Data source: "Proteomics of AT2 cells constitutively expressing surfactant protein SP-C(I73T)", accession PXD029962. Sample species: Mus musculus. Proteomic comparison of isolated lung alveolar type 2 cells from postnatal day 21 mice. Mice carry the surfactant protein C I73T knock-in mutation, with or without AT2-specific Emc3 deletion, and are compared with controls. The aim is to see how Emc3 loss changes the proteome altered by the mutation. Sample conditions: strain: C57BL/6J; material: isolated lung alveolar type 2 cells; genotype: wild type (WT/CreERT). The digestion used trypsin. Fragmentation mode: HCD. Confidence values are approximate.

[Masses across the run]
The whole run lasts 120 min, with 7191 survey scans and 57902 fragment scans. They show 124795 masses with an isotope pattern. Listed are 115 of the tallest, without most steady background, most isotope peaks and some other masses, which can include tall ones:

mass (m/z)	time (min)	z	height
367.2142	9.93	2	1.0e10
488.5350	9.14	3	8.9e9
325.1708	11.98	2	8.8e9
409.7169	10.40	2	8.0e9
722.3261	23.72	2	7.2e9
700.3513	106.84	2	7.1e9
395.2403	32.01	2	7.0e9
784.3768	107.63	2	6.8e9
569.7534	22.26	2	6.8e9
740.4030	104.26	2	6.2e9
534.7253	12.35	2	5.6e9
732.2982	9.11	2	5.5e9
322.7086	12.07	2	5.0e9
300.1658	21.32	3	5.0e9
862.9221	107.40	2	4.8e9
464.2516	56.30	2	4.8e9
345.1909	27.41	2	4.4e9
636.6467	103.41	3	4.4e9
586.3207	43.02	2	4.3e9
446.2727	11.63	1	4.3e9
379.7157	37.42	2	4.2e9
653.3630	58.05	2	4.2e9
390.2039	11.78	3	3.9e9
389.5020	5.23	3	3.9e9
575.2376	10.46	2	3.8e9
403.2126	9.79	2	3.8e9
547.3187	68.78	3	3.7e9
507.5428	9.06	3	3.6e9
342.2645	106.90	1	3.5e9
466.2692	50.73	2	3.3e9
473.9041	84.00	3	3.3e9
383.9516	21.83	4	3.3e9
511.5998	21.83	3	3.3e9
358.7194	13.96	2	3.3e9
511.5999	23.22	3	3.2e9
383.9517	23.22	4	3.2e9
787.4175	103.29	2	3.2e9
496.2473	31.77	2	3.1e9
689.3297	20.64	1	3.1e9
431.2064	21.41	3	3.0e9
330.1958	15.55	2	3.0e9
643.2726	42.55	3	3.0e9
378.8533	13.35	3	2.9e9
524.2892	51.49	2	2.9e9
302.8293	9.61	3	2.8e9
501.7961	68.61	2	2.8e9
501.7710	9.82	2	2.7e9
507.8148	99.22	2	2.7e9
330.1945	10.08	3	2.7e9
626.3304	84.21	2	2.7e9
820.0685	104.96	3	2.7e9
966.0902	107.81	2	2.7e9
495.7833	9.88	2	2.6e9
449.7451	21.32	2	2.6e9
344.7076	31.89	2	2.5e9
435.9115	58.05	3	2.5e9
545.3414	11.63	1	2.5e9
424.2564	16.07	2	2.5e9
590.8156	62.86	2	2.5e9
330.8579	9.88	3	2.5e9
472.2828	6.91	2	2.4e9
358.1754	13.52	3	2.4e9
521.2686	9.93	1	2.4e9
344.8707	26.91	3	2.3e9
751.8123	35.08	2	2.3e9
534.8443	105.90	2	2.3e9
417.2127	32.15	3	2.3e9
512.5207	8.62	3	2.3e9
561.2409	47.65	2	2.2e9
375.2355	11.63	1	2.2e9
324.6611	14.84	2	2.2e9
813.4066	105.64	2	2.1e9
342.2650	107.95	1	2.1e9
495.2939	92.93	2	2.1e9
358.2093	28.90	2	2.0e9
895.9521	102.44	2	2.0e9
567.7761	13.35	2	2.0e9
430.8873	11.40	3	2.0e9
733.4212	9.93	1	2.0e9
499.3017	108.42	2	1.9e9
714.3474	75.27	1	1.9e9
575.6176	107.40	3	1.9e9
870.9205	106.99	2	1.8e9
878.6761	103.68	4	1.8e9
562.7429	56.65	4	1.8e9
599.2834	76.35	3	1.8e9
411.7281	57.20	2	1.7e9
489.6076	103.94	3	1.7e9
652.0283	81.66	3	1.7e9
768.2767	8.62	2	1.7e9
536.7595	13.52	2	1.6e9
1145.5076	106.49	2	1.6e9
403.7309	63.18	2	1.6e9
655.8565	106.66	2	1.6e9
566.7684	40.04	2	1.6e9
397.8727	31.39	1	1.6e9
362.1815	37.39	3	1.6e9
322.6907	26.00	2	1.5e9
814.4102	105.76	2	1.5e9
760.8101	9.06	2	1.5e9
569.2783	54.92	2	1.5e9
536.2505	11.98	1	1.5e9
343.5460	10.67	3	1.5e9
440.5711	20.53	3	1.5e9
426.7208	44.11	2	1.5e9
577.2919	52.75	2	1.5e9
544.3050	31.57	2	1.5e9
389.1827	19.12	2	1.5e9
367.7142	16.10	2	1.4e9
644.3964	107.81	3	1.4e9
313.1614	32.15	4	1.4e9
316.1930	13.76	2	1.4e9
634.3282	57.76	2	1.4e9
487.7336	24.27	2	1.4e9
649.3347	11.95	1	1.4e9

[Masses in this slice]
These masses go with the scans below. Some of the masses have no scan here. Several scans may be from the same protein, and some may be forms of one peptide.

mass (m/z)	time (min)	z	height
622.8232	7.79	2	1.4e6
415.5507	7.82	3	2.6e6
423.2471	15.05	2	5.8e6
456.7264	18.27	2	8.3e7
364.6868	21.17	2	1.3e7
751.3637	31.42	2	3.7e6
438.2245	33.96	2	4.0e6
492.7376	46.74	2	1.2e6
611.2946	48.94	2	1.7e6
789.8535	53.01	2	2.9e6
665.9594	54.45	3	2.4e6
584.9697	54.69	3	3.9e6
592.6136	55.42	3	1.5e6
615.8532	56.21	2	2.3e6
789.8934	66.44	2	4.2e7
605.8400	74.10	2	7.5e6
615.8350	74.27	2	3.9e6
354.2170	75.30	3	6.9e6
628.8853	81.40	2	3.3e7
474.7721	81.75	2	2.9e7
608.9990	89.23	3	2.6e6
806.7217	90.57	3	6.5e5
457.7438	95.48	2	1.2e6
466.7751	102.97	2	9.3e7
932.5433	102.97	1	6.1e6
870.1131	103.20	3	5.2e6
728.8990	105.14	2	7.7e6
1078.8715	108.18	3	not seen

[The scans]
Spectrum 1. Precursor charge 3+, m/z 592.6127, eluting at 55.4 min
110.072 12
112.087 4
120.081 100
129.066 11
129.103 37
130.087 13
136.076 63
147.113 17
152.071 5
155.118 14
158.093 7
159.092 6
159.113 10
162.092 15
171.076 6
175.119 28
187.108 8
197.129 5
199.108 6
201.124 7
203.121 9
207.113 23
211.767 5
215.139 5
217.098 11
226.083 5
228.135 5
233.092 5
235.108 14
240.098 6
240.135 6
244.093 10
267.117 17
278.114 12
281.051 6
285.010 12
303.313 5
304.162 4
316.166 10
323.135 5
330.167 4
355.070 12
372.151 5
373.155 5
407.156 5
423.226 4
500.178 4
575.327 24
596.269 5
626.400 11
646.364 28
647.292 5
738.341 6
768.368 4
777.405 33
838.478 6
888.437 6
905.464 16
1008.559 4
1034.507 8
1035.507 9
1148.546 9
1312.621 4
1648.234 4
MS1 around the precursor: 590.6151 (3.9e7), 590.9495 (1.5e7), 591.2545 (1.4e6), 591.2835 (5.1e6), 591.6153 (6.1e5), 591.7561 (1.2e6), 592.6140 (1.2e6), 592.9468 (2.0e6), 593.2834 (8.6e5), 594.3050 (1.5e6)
First choice: FSVMYNEQMASQK[Carbamidomethyl]R
How sure: 0.70
Source protein: UbiE1 (Tmt1a, Q1XG79), if the peptide is right
Ions assigned: 120.08 [immonium F] | 136.08 [immonium Y] | 777.41 [y6] | 175.12 [y1] | 646.36 [y5] | 575.33 [y4] | 207.11 [a2] | 905.46 [y7] | 235.11 [b2] | 278.11 [YN internal] | 217.10 [b2-H2O] | 244.09 [NE internal] | 316.17 [b3-H2O] | 159.11 [SV-CO internal] | 1035.51 [y8 13C] | 1148.55 [y9] | 187.11 [SV internal] | 1034.51 [y8] | 158.09 [y1-NH3] | 888.44 [y7-NH3] | 407.16 [YNE internal] | 226.08 [NE-H2O internal] | 372.15 [NEQ internal] | 112.09 [immonium R-NH3]

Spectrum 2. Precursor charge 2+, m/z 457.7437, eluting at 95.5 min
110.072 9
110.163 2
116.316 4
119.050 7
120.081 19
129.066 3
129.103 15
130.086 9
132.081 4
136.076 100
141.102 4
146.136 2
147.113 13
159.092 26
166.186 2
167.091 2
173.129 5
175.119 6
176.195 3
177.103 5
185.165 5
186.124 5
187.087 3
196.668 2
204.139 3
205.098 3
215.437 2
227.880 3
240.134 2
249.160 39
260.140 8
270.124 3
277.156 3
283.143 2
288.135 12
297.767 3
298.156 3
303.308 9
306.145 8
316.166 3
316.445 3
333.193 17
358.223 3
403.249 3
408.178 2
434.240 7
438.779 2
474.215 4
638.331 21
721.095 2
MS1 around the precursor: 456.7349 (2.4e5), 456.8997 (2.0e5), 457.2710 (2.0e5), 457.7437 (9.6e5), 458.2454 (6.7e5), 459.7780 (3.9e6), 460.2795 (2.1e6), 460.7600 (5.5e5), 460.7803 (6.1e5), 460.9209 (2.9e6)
First choice: YIGFTWK
How sure: 0.80
Source protein: Intraflagellar transport protein 57 homolog (Ift57, Q8BXG3), if the peptide is right
Ions assigned: 136.08 [immonium Y] | 249.16 [a2] | 159.09 [immonium W] | 638.33 [y5] | 120.08 [immonium F] | 333.19 [y2] | 129.10 [y1-H2O] | 147.11 [y1] | 288.14 [TW internal] | 130.09 [y1-NH3] | 306.15 [GFT internal] | 260.14 [TW-CO internal] | 434.24 [y3] | 177.10 [GF-CO internal] | 205.10 [GF internal] | 316.17 [b3-H2O] | 270.12 [TW-H2O internal] | 277.16 [b2]

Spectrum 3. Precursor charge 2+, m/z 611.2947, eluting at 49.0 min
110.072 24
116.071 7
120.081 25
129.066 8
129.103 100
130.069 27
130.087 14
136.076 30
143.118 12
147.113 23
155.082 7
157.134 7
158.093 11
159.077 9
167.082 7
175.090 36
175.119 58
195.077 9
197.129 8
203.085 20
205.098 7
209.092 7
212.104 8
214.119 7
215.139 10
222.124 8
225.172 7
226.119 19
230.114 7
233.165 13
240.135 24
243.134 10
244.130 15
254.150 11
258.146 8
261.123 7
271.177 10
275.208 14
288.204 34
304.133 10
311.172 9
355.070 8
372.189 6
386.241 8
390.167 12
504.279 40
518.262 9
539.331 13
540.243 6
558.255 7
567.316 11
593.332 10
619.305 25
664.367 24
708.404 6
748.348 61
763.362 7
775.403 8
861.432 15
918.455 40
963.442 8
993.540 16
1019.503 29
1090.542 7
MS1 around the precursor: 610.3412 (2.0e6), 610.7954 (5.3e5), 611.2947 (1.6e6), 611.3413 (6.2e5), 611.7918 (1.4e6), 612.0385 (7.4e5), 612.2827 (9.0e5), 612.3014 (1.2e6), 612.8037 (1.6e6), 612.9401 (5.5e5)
First choice: MATGIEDSELR
How sure: 0.99
Source protein: Cullin-4A (Cul4a, Q3TCH7)
Ions assigned: 748.35 [y6] | 175.12 [y1] | 504.28 [y4] | 918.46 [y8] | 175.09 [a2] | 288.20 [y2] | 1019.50 [y9] | 619.31 [y5] | 203.09 [b2] | 861.43 [y7] | 158.09 [y1-NH3] | 271.18 [y2-NH3] | 304.13 [b3] | 212.10 [ATG-H2O internal] | 1090.54 [y10] | 230.11 [ATG internal]

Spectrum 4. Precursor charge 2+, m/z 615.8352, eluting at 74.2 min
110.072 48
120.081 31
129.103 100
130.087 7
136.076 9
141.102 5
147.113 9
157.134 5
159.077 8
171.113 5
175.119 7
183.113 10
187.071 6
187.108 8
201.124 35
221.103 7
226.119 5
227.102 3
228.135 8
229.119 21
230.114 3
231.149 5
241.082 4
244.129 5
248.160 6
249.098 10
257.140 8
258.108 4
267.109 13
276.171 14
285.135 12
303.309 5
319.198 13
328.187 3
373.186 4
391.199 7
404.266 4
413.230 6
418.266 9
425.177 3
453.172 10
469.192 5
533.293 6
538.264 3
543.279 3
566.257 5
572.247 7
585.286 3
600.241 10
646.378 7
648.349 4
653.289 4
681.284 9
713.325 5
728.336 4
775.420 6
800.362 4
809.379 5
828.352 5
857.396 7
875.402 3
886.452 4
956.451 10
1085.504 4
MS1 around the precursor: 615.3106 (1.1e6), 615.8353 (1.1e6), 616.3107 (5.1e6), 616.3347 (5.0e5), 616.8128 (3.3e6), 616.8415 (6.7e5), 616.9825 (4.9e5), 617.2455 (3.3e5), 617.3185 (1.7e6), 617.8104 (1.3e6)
First choice: LDVQELDVATK
How sure: 0.99
Source protein: Coiled-coil domain-containing protein 40 (Ccdc40, Q8BI79)
Ions assigned: 129.10 [y1-H2O] | 201.12 [a2] | 229.12 [b2] | 319.20 [y3] | 147.11 [y1] | 418.27 [y4] | 130.09 [y1-NH3] | 646.38 [y6] | 248.16 [y2] | 775.42 [y7] | 533.29 [y5] | 886.45 [y8-NH3] | 328.19 [b3] | 585.29 [b5]

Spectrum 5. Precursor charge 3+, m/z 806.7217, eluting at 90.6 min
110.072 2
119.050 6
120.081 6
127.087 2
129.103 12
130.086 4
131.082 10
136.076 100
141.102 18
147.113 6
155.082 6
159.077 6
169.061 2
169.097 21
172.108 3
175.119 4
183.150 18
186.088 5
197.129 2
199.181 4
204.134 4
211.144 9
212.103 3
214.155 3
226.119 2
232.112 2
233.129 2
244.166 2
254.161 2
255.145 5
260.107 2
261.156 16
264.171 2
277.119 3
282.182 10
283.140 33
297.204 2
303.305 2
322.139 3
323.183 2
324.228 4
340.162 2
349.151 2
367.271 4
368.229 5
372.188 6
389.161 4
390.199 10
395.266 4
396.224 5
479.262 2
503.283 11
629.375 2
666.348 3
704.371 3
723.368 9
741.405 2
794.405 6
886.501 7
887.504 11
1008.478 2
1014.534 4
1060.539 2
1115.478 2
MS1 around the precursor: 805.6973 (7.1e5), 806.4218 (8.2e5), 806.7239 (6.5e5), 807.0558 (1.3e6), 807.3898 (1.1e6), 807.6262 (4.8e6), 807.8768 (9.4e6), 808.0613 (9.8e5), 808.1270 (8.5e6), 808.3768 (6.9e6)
First choice: C[Carbamidomethyl]VVLSWQGGGGDAASSQEALQAAR
How sure: 0.60
Source protein: Trafficking protein particle complex subunit 11 (Trappc11, B2RXC1), if the peptide is right
Ions assigned: 175.12 [y1] | 260.11 [b2] | 1060.54 [y10] | 629.38 [y6] | 232.11 [a2]

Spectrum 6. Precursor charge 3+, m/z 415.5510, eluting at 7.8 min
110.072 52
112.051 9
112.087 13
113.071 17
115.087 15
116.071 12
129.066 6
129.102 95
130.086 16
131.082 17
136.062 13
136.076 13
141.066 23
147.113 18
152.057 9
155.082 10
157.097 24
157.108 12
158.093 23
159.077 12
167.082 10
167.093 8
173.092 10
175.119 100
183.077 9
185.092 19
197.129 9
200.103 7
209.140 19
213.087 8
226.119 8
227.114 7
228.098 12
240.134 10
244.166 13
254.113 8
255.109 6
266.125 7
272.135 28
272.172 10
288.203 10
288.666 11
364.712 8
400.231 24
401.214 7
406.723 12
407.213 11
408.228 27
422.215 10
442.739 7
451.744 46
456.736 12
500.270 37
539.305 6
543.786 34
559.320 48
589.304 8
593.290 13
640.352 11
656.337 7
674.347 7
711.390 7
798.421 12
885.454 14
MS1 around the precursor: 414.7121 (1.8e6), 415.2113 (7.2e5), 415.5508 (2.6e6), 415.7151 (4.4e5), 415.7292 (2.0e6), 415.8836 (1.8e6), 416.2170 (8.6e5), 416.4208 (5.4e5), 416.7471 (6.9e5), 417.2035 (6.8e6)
First choice: GTSPSSATRPQR
How sure: 0.99
Source protein: Nuclear pore complex protein Nup93 (Nup93, Q8BJ71)
Ions assigned: 175.12 [y1] | 451.74 [y8 2+] | 500.27 [y9 2+] | 543.79 [y10 2+] | 408.23 [y7 2+] | 400.23 [y3] | 141.07 [b2-H2O] | 158.09 [y1-NH3] | 131.08 [a2] | 885.45 [y8-NH3] | 112.09 [immonium R-NH3] | 159.08 [b2] | 228.10 [b3-H2O] | 157.11 [y1-H2O] | 798.42 [y7-NH3] | 640.35 [y5-NH3] | 364.71 [y6 2+] | 442.74 [y8-H2O 2+] | 711.39 [y6-NH3] | 539.31 [y4-NH3]

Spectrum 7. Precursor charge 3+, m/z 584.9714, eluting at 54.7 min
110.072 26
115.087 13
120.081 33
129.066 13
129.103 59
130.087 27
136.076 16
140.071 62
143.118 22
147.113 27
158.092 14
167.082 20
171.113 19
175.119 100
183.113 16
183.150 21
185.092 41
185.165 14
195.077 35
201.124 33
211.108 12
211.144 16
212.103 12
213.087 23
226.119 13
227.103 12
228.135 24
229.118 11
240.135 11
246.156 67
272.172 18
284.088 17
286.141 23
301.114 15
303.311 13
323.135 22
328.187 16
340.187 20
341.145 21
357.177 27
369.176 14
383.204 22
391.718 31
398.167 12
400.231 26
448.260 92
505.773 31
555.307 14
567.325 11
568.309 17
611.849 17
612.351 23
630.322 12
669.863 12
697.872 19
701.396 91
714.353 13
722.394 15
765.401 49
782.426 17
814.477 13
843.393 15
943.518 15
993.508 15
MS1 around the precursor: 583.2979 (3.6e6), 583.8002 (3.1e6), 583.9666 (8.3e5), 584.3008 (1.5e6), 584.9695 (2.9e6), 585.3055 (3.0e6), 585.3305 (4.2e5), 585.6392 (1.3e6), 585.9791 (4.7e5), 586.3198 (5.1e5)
First choice: ETQGDLVDIPERPQR
How sure: 0.99
Source protein: Uncharacterized protein C1orf87 homolog (Gm12695, A2AGB2)
Ions assigned: 175.12 [y1] | 448.26 [y7 2+] | 765.40 [y6-NH3] | 391.72 [y6 2+] | 505.77 [y8 2+] | 400.23 [y3] | 213.09 [b2-H2O] | 612.35 [y10 2+ 13C] | 286.14 [GDL internal] | 383.20 [y3-NH3] | 341.15 [b3-H2O] | 340.19 [IPE internal] | 697.87 [y12 2+] | 782.43 [y6] | 611.85 [y10 2+] | 328.19 [DLV internal] | 301.11 [QGD internal] | 993.51 [y8-NH3] | 158.09 [y1-NH3] | 555.31 [y9 2+] | 398.17 [b4-H2O]

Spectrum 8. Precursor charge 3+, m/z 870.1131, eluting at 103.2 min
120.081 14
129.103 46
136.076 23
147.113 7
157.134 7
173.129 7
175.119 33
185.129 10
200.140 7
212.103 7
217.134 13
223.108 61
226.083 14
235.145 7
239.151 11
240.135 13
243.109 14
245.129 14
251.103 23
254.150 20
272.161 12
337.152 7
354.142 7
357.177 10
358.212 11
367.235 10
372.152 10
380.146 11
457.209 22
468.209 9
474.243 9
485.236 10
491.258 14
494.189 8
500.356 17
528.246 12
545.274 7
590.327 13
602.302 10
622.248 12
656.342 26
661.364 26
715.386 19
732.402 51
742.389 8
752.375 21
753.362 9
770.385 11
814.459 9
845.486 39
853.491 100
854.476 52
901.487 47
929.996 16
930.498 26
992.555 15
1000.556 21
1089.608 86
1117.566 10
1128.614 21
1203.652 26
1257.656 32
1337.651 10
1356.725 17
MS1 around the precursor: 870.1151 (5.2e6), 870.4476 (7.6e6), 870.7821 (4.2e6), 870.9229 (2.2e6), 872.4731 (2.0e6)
First choice: SYENQKPPFDAKNPFLAAVTTNR
How sure: 0.99
Source protein: NADPH--cytochrome P450 reductase (Por, P37040)
Ions assigned: 1089.61 [y10] | 223.11 [a2] | 732.40 [y7] | 845.49 [y8] | 175.12 [y1] | 1203.65 [y11] | 656.34 [PPFDAK internal] | 930.50 [y17 2+ 13C] | 661.36 [y6] | 251.10 [b2] | 136.08 [immonium Y] | 457.21 [PPFD internal] | 254.15 [AVT-H2O internal] | 930.00 [y17 2+] | 992.56 [y9] | 120.08 [immonium F] | 491.26 [y4] | 590.33 [y5] | 528.25 [PPFDA internal] | 272.16 [AVT internal] | 622.25 [b5] | 358.21 [PFL internal] | 380.15 [b3] | 372.15 [ENQ internal] | 494.19 [b4] | 354.14 [ENQ-H2O internal]

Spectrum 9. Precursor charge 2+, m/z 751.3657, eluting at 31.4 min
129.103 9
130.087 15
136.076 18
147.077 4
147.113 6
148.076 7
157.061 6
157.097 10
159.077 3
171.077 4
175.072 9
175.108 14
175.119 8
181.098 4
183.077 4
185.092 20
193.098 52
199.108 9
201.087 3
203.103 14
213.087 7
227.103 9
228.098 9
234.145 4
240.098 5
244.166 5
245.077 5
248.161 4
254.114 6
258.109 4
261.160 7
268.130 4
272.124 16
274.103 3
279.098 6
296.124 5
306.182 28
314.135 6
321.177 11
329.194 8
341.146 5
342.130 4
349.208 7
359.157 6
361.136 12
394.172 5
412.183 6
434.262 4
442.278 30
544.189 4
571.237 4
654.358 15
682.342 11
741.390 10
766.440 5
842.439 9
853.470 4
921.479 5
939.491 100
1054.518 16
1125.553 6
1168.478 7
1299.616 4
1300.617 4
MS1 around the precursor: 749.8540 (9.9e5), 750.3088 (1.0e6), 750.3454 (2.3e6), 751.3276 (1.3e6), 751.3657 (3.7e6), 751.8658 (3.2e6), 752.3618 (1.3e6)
First choice: TTSSADPTSPDLGPR
How sure: 0.99
Source protein: Epidermal growth factor receptor kinase substrate 8-like protein 1 (Eps8l1, Q8R5F8)
Ions assigned: 939.49 [y9] | 442.28 [y4] | 185.09 [b2-H2O] | 272.12 [b3-H2O] | 1054.52 [y10] | 654.36 [y6] | 203.10 [b2] | 175.11 [a2] | 361.14 [SSAD internal] | 741.39 [y7] | 199.11 [PT internal] | 842.44 [y8] | 175.07 [SS internal] | 175.12 [y1] | 329.19 [y3] | 213.09 [DP internal] | 314.14 [DPT internal] | 359.16 [b4-H2O] | 1125.55 [y11] | 157.06 [SS-H2O internal] | 921.48 [y9-H2O] | 296.12 [DPT-H2O internal] | 147.08 [SS-CO internal] | 1300.62 [y13 13C] | 1299.62 [y13] | 181.10 [PT-H2O internal] | 159.08 [SA internal] | 274.10 [SAD internal]

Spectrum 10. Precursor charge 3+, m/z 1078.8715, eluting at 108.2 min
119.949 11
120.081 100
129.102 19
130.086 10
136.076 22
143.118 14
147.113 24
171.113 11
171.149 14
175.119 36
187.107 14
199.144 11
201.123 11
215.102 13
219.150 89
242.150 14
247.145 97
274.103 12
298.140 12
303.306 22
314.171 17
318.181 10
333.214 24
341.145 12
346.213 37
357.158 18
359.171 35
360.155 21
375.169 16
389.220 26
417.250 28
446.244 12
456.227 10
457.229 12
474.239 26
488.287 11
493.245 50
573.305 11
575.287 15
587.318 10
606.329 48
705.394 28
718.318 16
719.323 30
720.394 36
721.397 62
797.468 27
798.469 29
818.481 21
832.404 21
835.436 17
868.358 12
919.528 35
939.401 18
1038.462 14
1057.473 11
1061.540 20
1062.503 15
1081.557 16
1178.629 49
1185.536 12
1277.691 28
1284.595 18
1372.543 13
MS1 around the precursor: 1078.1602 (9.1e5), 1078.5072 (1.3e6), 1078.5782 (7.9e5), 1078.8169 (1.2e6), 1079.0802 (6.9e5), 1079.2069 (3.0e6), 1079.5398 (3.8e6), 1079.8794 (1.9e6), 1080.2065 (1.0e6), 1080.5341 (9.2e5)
First choice: FVVAAGEDMHQVTDGSVDVVVC[Carbamidomethyl]TLVLC[Carbamidomethyl]SVK
How sure: 0.99
Source protein: UbiE1 (Tmt1a, Q1XG79)
Ions assigned: 120.08 [immonium F] | 247.15 [b2] | 219.15 [a2] | 493.25 [y4] | 1178.63 [y10] | 606.33 [y5] | 346.21 [b3] | 919.53 [y8] | 705.39 [y6] | 417.25 [b4] | 1277.69 [y11] | 474.24 [VC[Carbamidomethyl]TL internal] | 333.21 [y3] | 147.11 [y1] | 818.48 [y7] | 1061.54 [y9-H2O] | 129.10 [y1-H2O] | 1284.60 [b12] | 357.16 [C[Carbamidomethyl]TL-H2O internal] | 314.17 [VDV internal] | 375.17 [C[Carbamidomethyl]TL internal] | 187.11 [SV internal] | 143.12 [VA-CO internal] | 242.15 [VAA internal] | 171.15 [VV-CO internal] | 215.10 [VD internal] | 274.10 [TDG internal] | 1185.54 [b11] | 171.11 [VA internal] | 201.12 [VT internal] | 488.29 [b5] | 199.14 [VV internal] | 1057.47 [b10] | 130.09 [y1-NH3]

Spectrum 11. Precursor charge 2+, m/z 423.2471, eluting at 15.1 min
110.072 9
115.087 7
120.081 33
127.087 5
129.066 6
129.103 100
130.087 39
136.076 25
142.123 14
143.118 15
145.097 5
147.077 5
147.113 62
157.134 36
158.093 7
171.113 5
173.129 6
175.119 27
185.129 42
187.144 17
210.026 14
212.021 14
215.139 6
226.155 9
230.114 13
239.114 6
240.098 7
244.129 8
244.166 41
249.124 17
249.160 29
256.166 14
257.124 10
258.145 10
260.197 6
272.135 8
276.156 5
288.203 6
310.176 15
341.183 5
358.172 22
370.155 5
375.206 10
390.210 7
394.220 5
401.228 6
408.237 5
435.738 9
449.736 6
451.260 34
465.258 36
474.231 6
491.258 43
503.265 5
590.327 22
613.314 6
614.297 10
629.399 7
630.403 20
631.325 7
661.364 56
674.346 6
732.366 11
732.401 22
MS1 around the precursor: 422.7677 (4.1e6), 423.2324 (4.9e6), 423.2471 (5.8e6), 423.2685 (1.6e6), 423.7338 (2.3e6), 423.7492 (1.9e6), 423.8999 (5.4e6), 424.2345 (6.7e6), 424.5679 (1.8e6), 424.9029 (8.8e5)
Against scan 8, this peptide measures about 1762.84 Da lighter. Shared peaks include scan 8's y1, y4, y5, y6 and y7.
First choice: LAAVTTNR
How sure: 0.99
Source protein: NADPH--cytochrome P450 reductase (Por, P37040)
Ions assigned: 661.36 [y6] | 491.26 [y4] | 185.13 [b2] | 157.13 [a2] | 175.12 [y1] | 732.40 [y7] | 590.33 [y5] | 256.17 [b3] | 272.14 [y2-NH3] | 390.21 [y3] | 158.09 [y1-NH3] | 474.23 [y4-NH3]

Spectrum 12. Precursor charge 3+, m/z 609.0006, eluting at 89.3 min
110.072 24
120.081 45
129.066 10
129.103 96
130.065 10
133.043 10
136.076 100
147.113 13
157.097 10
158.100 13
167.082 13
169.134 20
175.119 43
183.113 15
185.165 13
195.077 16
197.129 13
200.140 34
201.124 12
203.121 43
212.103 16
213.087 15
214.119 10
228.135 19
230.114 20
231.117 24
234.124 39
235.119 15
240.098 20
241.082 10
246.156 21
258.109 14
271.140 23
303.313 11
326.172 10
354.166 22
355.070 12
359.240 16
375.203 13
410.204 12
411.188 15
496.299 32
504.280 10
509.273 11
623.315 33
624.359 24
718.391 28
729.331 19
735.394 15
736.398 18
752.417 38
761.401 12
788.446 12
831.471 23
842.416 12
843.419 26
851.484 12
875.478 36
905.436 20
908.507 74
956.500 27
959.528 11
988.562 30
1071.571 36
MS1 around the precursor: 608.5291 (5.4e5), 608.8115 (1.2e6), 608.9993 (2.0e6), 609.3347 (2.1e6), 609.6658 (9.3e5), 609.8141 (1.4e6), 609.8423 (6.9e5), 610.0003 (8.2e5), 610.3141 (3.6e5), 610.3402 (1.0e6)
First choice: QELGVNLYGVQQHLAR
How sure: 0.99
Source protein: Coiled-coil domain-containing protein 40 (Ccdc40, Q8BI79)
Ions assigned: 136.08 [immonium Y] | 129.10 [GV-CO internal] | 908.51 [y8] | 175.12 [y1] | 752.42 [y6] | 1071.57 [y9] | 200.14 [NL-CO internal] | 623.32 [b6-H2O] | 496.30 [y4] | 110.07 [immonium H] | 624.36 [y5] | 271.14 [GVN internal] | 354.17 [b3-NH3] | 246.16 [y2] | 240.10 [b2-H2O] | 230.11 [a2] | 228.14 [NL internal] | 736.40 [b7-H2O] | 359.24 [y3] | 411.19 [b4-NH3] | 735.39 [y6-NH3] | 258.11 [b2] | 851.48 [y7] | 410.20 [b4-H2O] | 509.27 [b5-H2O] | 241.08 [b2-NH3] | 157.10 [GV internal] | 214.12 [VN internal]

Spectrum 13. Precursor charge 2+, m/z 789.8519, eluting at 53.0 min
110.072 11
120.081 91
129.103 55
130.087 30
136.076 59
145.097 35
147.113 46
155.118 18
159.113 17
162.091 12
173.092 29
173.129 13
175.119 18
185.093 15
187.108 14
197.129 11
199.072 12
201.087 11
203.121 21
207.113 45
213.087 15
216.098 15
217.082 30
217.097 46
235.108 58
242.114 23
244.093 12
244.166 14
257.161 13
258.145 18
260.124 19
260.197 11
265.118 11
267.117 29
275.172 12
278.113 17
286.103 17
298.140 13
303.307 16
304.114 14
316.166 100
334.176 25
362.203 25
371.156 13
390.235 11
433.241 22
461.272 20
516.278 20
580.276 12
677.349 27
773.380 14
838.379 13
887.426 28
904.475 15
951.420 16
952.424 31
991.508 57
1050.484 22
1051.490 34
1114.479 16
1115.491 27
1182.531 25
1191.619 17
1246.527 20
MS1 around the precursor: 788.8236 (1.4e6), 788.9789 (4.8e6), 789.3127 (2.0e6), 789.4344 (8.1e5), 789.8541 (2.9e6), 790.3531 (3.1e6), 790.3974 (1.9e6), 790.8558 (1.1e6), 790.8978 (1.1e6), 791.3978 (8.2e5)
First choice: FSVMYNEQM[Oxidation]ASQK
How sure: 0.99
Source protein: UbiE1 (Tmt1a, Q1XG79)
Ions assigned: 316.17 [b3-H2O] | 120.08 [immonium F] | 136.08 [immonium Y] | 235.11 [b2] | 129.10 [y1-H2O] | 217.10 [b2-H2O] | 147.11 [y1] | 207.11 [a2] | 130.09 [y1-NH3] | 887.43 [y8-CH4SO] | 362.20 [y3] | 334.18 [b3] | 433.24 [y4] | 1050.48 [y9-CH4SO] | 516.28 [y5-CH4SO] | 258.15 [y2-NH3] | 1114.48 [y9] | 951.42 [y8] | 773.38 [y7-CH4SO] | 257.16 [y2-H2O] | 580.28 [y5] | 275.17 [y2]

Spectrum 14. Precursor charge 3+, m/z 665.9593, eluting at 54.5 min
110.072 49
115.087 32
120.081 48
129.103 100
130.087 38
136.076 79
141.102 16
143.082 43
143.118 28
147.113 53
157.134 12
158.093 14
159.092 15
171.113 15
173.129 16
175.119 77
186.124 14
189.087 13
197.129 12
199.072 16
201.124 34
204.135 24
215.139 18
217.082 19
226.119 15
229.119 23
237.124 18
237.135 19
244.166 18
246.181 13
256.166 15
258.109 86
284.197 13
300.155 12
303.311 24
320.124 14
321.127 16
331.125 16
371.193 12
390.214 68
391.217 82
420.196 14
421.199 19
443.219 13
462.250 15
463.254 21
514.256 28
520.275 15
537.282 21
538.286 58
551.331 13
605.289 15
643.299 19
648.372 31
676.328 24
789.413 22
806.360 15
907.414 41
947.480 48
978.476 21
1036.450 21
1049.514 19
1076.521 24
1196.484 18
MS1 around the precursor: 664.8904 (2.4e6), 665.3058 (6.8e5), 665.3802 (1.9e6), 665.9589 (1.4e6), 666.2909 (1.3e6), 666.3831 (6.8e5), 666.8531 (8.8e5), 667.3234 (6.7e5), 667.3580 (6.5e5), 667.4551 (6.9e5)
First choice: AADLVSENC[Carbamidomethyl]ETYEAHMR
How sure: 0.99
Source protein: Selenocysteine lyase (Scly, Q9JLI6)
Ions assigned: 258.11 [b3] | 136.08 [immonium Y] | 175.12 [y1] | 110.07 [immonium H] | 143.08 [b2] | 907.41 [y7] | 115.09 [a2] | 514.26 [y4] | 1036.45 [y8] | 643.30 [y5] | 1196.48 [y9] | 331.13 [SEN internal] | 806.36 [y6] | 158.09 [y1-NH3] | 443.22 [y3] | 300.16 [ADL internal] | 371.19 [b4]

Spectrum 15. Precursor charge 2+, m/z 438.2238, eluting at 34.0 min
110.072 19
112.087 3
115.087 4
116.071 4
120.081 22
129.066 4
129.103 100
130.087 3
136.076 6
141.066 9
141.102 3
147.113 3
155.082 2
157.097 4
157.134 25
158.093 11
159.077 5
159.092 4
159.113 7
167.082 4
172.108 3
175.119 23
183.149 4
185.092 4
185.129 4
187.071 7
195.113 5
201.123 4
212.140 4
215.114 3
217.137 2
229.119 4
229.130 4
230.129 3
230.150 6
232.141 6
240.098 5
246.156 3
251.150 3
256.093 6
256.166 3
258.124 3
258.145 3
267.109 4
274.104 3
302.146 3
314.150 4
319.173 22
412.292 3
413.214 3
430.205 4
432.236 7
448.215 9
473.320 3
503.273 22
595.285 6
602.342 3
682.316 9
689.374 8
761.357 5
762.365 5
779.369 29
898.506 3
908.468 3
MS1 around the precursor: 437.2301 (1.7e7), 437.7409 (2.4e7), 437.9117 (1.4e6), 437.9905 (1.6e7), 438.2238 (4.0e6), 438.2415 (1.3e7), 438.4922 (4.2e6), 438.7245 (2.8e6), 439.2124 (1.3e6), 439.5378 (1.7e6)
First choice: ADSVAWAR
How sure: 0.99
Source protein: Sushi domain-containing protein 2 (Susd2, Q9DBX3)
Ions assigned: 175.12 [y1] | 503.27 [y4] | 158.09 [y1-NH3] | 689.37 [y6] | 432.24 [y3] | 187.07 [b2] | 256.09 [b3-H2O] | 159.08 [a2] | 159.09 [immonium W] | 229.13 [y2-NH3] | 602.34 [y5] | 258.15 [SVA internal] | 246.16 [y2] | 274.10 [b3] | 112.09 [immonium R-NH3]
Probable second peptide in the scan: AIKVEQATKPSFESGR, 4+, precursor 437.74. Ions: 185.13 [b2] | 232.14 [y2] | 319.17 [y3] | 412.29 [b4] | 448.22 [y4] | 595.29 [y5] | 682.32 [y6] | 779.37 [y7]

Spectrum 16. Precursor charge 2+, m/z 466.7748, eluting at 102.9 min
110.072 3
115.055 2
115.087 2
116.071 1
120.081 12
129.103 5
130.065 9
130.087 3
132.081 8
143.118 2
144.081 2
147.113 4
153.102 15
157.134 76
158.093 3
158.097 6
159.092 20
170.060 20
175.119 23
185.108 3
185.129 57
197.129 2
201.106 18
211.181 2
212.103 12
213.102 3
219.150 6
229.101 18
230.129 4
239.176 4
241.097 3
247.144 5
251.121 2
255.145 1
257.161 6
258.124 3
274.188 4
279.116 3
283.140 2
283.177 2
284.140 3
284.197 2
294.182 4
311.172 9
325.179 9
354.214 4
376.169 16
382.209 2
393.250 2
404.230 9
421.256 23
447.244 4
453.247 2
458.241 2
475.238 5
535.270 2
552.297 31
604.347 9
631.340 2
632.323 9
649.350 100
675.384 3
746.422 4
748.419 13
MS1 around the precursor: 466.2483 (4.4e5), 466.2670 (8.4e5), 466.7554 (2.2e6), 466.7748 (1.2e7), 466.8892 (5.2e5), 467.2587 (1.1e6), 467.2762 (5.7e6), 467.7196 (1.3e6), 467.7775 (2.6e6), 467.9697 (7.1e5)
First choice: ALVPMFVR
How sure: 0.99
Source protein: NADPH--cytochrome P450 reductase (Por, P37040)
Ions assigned: 649.35 [y5] | 157.13 [a2] | 185.13 [b2] | 552.30 [y4] | 421.26 [y3] | 175.12 [y1] | 229.10 [PM internal] | 201.11 [PM-CO internal] | 376.17 [PMF internal] | 748.42 [y6] | 120.08 [immonium F] | 325.18 [y5 2+] | 632.32 [y5-NH3] | 404.23 [y3-NH3] | 219.15 [FV-CO internal] | 257.16 [y2-NH3] | 475.24 [VPMF internal] | 247.14 [FV internal] | 274.19 [y2] | 279.12 [MF internal] | 158.09 [y1-NH3] | 535.27 [y4-NH3] | 251.12 [MF-CO internal] | 284.20 [b3] | 197.13 [VP internal]

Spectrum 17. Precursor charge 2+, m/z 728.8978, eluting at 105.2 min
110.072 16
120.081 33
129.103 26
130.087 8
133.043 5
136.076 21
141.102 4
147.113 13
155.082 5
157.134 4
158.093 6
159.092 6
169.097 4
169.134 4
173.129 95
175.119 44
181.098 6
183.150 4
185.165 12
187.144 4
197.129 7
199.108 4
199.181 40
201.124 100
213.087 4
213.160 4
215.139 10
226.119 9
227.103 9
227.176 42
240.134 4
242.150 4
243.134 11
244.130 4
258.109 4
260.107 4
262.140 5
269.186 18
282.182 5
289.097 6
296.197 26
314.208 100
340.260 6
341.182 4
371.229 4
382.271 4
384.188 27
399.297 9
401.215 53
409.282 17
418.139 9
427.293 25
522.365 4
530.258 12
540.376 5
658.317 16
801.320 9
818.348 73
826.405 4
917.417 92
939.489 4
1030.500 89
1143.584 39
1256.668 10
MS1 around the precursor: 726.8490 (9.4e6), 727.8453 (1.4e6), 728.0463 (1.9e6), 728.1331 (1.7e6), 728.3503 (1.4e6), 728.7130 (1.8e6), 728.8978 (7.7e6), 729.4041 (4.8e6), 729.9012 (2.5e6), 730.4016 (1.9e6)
First choice: SLLLLVC[Carbamidomethyl]QEPER
How sure: 0.99
Source protein: Epidermal growth factor receptor kinase substrate 8-like protein 1 (Eps8l1, Q8R5F8)
Ions assigned: 314.21 [b3] | 201.12 [b2] | 173.13 [a2] | 917.42 [y7] | 1030.50 [y8] | 818.35 [y6] | 401.22 [y3] | 175.12 [y1] | 227.18 [LL internal] | 199.18 [LL-CO internal] | 1143.58 [y9] | 384.19 [y3-NH3] | 296.20 [b3-H2O] | 427.29 [b4] | 409.28 [b4-H2O] | 658.32 [y5] | 530.26 [y4] | 185.17 [LV-CO internal] | 1256.67 [y10] | 399.30 [a4] | 227.10 [EP internal] | 418.14 [C[Carbamidomethyl]QE internal] | 801.32 [y6-NH3] | 289.10 [C[Carbamidomethyl]Q internal] | 340.26 [LLL internal] | 158.09 [y1-NH3] | 133.04 [immonium C(cam)] | 540.38 [b5] | 199.11 [EP-CO internal] | 213.16 [LV internal] | 260.11 [VC[Carbamidomethyl] internal] | 522.37 [b5-H2O] | 258.11 [QE internal]

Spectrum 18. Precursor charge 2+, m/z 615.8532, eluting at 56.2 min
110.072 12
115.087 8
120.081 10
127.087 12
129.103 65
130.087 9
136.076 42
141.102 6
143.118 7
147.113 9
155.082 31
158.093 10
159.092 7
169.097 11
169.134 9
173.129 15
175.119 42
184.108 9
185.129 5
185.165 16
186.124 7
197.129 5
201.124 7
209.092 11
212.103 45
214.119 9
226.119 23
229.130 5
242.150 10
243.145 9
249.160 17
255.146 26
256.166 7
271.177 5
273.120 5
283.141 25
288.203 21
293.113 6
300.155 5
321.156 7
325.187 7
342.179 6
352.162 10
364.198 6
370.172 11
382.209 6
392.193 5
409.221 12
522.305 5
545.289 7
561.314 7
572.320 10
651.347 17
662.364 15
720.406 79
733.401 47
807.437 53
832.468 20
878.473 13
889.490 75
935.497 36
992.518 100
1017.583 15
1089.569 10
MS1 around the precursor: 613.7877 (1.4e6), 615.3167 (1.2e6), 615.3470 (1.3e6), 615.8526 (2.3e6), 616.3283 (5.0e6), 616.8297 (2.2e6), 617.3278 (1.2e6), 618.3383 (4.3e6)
First choice: VNKGVATSWLR
How sure: 0.99
Source protein: NADPH--cytochrome P450 reductase (Por, P37040)
Ions assigned: 889.49 [y8] | 733.40 [y6] | 175.12 [y1] | 288.20 [y2] | 832.47 [y7] | 662.36 [y5] | 1017.58 [y9] | 158.09 [y1-NH3] | 214.12 [b2] | 186.12 [a2] | 561.31 [y4] | 159.09 [immonium W] | 325.19 [b3-NH3] | 382.21 [b4-NH3] | 271.18 [y2-NH3]
Probable second peptide in the scan: AAPGGASPTIFSR, 2+, precursor 616.33. Ions: 409.22 [y3] | 522.31 [y4] | 720.41 [y6] | 807.44 [y7] | 878.47 [y8] | 935.50 [y9] | 992.52 [y10] | 1089.57 [y11]

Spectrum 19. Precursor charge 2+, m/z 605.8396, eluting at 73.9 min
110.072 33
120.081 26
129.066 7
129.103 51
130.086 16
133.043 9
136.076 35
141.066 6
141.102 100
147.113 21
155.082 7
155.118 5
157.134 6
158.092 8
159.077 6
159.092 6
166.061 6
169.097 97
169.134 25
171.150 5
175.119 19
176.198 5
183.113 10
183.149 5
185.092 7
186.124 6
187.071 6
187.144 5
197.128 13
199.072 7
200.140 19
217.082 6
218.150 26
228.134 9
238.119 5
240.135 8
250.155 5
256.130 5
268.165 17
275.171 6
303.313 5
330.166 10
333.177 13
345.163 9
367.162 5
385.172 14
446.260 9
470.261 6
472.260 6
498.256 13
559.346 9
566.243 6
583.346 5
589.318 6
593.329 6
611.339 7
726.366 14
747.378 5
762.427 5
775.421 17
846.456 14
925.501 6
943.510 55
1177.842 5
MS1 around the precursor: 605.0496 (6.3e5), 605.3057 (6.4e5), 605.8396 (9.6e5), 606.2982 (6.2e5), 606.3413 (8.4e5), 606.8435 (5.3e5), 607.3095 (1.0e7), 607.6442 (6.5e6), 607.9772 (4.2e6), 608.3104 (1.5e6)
First choice: APVPASELLDAK
How sure: 0.99
Source protein: Plectin (Plec, Q9QXS1)
Ions assigned: 141.10 [a2] | 169.10 [b2] | 943.51 [y9] | 129.10 [y1-H2O] | 218.15 [y2] | 169.13 [PV-CO internal] | 147.11 [y1] | 200.14 [y2-H2O] | 775.42 [y7] | 268.17 [b3] | 130.09 [y1-NH3] | 846.46 [y8] | 385.17 [PASE internal] | 333.18 [y3] | 197.13 [PV internal] | 498.26 [PASEL internal] | 330.17 [SEL internal] | 559.35 [y5] | 446.26 [y4] | 199.07 [SE-H2O internal] | 611.34 [PASELL internal] | 925.50 [y9-H2O] | 217.08 [SE internal] | 159.08 [AS internal] | 472.26 [y9 2+] | 187.07 [DA internal] | 141.07 [AS-H2O internal] | 256.13 [PAS internal] | 250.16 [b3-H2O] | 238.12 [PAS-H2O internal]

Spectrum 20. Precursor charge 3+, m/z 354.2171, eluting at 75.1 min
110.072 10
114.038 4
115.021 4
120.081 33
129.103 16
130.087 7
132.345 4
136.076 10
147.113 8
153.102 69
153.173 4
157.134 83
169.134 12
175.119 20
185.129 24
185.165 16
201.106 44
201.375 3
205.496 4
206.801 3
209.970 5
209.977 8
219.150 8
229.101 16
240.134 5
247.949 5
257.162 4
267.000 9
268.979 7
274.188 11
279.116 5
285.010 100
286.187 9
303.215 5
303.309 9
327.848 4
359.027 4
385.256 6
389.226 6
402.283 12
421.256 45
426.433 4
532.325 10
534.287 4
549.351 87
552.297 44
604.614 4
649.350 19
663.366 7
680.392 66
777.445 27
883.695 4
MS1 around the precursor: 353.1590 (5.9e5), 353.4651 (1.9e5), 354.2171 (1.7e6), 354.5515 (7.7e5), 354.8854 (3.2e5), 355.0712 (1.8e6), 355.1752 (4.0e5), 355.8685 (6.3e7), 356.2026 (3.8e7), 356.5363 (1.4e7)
Against scan 16, the neutral mass is about 128.09 Da heavier. Shared peaks include that scan's b2. Shifted by that mass: that scan's y1 to 303.22 (y2 here), y2 to 402.28 (y3 here), y3 to 549.35 (y4 here), y4 to 680.39 (y5 here), y5 to 777.45 (y6 here).
First choice: ALVPMFVRK
How sure: 0.99
Source protein: NADPH--cytochrome P450 reductase (Por, P37040)
Ions assigned: 549.35 [y4] | 157.13 [a2] | 680.39 [y5] | 201.11 [PM-CO internal] | 120.08 [immonium F] | 777.45 [y6] | 185.13 [b2] | 229.10 [PM internal] | 129.10 [y1-H2O] | 402.28 [y3] | 532.33 [y4-NH3] | 286.19 [y2-NH3] | 147.11 [y1] | 130.09 [y1-NH3] | 663.37 [y5-NH3] | 385.26 [y3-NH3] | 389.23 [y6 2+] | 279.12 [MF internal] | 303.22 [y2] | 534.29 [MFVR internal]

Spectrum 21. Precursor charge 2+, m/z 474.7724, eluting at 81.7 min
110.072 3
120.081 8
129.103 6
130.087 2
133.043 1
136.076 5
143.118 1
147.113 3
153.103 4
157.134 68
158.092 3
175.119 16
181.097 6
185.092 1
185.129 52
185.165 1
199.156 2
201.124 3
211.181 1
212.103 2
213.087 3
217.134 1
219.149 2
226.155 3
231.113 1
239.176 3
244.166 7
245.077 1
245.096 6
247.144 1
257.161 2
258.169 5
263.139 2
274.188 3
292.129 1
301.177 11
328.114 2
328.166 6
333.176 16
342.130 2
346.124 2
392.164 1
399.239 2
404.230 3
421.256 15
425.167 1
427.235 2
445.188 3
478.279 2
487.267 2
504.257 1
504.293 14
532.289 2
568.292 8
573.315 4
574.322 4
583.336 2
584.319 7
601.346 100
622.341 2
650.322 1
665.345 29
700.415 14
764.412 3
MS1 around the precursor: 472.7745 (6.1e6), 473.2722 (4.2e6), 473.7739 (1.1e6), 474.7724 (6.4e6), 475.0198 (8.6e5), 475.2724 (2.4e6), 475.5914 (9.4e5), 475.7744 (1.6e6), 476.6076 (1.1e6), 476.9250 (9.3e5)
Against scan 16, the neutral mass is about 16.00 Da heavier. The peaks in common include that scan's b2, y1, y2 and y3. Shifted by that mass, divided by the ion's charge: that scan's y4 to 568.29, y5 to 665.35, y5 2+ to 333.18, y6 to 764.41.
First choice: ALVPM[Oxidation]FVR
How sure: 0.99
Source protein: NADPH--cytochrome P450 reductase (Por, P37040)
Ions assigned: 601.35 [y5-CH4SO] | 157.13 [a2] | 185.13 [b2] | 665.35 [y5] | 333.18 [y5 2+] | 175.12 [y1] | 421.26 [y3] | 504.29 [y4-CH4SO] | 700.42 [y6-CH4SO] | 301.18 [y5-CH4SO 2+] | 568.29 [y4] | 120.08 [immonium F] | 245.10 [PM[Oxidation] internal] | 764.41 [y6] | 404.23 [y3-NH3] | 274.19 [y2] | 158.09 [y1-NH3] | 257.16 [y2-NH3] | 219.15 [FV-CO internal] | 247.14 [FV internal] | 392.16 [PM[Oxidation]F internal]

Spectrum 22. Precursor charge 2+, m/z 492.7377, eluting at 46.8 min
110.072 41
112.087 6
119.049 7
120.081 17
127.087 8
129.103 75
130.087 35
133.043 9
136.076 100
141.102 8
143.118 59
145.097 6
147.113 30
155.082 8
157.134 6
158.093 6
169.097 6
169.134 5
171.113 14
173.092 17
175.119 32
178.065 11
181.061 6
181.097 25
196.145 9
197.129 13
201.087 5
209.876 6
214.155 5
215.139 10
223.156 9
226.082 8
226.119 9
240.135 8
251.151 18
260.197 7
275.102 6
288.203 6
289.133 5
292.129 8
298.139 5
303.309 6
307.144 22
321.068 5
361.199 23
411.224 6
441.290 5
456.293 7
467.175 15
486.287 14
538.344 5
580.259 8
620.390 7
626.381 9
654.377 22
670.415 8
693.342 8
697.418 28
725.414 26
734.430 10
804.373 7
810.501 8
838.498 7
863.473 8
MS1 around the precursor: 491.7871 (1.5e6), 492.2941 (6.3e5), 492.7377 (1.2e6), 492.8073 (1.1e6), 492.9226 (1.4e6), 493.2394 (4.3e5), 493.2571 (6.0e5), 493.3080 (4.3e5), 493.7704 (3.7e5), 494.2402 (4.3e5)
First choice: YQLLC[Carbamidomethyl]C[Carbamidomethyl]K
How sure: 0.99
Source protein: Tubulin-specific chaperone E (Tbce, Q8CIV8)
Ions assigned: 136.08 [immonium Y] | 129.10 [y1-H2O] | 130.09 [y1-NH3] | 147.11 [y1] | 307.14 [y2] | 467.18 [y3] | 133.04 [immonium C(cam)] | 292.13 [b2] | 580.26 [y4] | 693.34 [y5] | 804.37 [y6-NH3] | 275.10 [b2-NH3] | 289.13 [y2-H2O]

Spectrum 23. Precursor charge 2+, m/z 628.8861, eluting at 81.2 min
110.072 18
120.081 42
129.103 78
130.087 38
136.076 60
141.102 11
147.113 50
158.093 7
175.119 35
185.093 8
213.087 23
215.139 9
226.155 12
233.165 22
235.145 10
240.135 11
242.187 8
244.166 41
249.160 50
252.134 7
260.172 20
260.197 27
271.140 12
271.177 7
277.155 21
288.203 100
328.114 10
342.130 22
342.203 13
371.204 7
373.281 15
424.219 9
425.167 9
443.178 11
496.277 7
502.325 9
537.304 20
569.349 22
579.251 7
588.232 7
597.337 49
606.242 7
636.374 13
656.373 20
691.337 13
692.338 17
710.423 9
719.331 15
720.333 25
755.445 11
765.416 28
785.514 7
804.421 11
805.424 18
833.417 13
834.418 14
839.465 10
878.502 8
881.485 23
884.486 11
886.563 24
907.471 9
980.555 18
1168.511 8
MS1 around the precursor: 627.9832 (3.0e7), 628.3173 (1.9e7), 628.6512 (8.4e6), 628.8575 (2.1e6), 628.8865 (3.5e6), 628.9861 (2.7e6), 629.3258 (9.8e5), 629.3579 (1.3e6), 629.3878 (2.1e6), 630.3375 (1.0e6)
First choice: VDRTVDVVLLK
How sure: 0.75
Source protein: A kinase anchor protein 13 (Akap13, A0A140LHQ3), if the peptide is right
Ions assigned: 129.10 [y1-H2O] | 147.11 [y1] | 130.09 [y1-NH3] | 260.20 [y2] | 886.56 [y8] | 373.28 [y3] | 884.49 [b8] | 242.19 [y2-H2O] | 785.51 [y7] | 371.20 [b3]

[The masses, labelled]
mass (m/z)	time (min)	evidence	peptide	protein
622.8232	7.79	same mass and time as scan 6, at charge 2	GTSPSSATRPQR	Nup93
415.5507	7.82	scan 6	GTSPSSATRPQR	Nup93
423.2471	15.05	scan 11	LAAVTTNR	Por
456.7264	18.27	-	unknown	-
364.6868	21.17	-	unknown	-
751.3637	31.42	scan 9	TTSSADPTSPDLGPR	Eps8l1
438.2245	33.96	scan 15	ADSVAWAR	Susd2
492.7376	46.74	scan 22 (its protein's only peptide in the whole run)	YQLLC[Carbamidomethyl]C[Carbamidomethyl]K	Tbce (rests on one peptide)
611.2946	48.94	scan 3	MATGIEDSELR	Cul4a
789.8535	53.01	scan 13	FSVMYNEQM[Oxidation]ASQK	Tmt1a
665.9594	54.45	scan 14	AADLVSENC[Carbamidomethyl]ETYEAHMR	Scly
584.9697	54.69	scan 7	ETQGDLVDIPERPQR	Gm12695
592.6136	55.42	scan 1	FSVMYNEQMASQK[Carbamidomethyl]R (uncertain)	Tmt1a, if the peptide is right
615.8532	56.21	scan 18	VNKGVATSWLR	Por
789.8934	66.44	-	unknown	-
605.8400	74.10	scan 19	APVPASELLDAK	Plec
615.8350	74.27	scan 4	LDVQELDVATK	Ccdc40
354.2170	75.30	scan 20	ALVPMFVRK	Por
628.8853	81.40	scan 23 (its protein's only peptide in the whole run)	VDRTVDVVLLK (uncertain)	Akap13, if the peptide is right (rests on one peptide)
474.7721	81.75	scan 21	ALVPM[Oxidation]FVR	Por
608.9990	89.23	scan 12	QELGVNLYGVQQHLAR	Ccdc40
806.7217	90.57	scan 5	C[Carbamidomethyl]VVLSWQGGGGDAASSQEALQAAR (uncertain)	Trappc11, if the peptide is right
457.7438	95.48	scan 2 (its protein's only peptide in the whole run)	YIGFTWK (uncertain)	Ift57, if the peptide is right (rests on one peptide)
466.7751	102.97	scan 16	ALVPMFVR	Por
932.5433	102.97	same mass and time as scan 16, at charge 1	ALVPMFVR	Por
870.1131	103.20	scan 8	SYENQKPPFDAKNPFLAAVTTNR	Por
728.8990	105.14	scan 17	SLLLLVC[Carbamidomethyl]QEPER	Eps8l1
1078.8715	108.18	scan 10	FVVAAGEDMHQVTDGSVDVVVC[Carbamidomethyl]TLVLC[Carbamidomethyl]SVK	Tmt1a

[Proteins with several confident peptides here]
- Scans 4 and 12: 2 peptides of Coiled-coil domain-containing protein 40 (Ccdc40, Q8BI79). These scans cover residues 358-368 and 375-390 of its 1192 residues.
- Scans 8, 11, 16, 18, 20 and 21: 5 peptides of NADPH--cytochrome P450 reductase (Por, P37040). These scans cover residues 268-290, 485-495 and 507-515 of its 678 residues.
- Scans 9 and 17: 2 peptides of Epidermal growth factor receptor kinase substrate 8-like protein 1 (Eps8l1, Q8R5F8). These scans cover residues 118-129 and 231-245 of its 716 residues.
- Scans 10 and 13: 2 peptides of UbiE1 (Tmt1a, Q1XG79). These scans cover residues 43-55 and 122-151 of its 246 residues. Scan 1 may belong here too.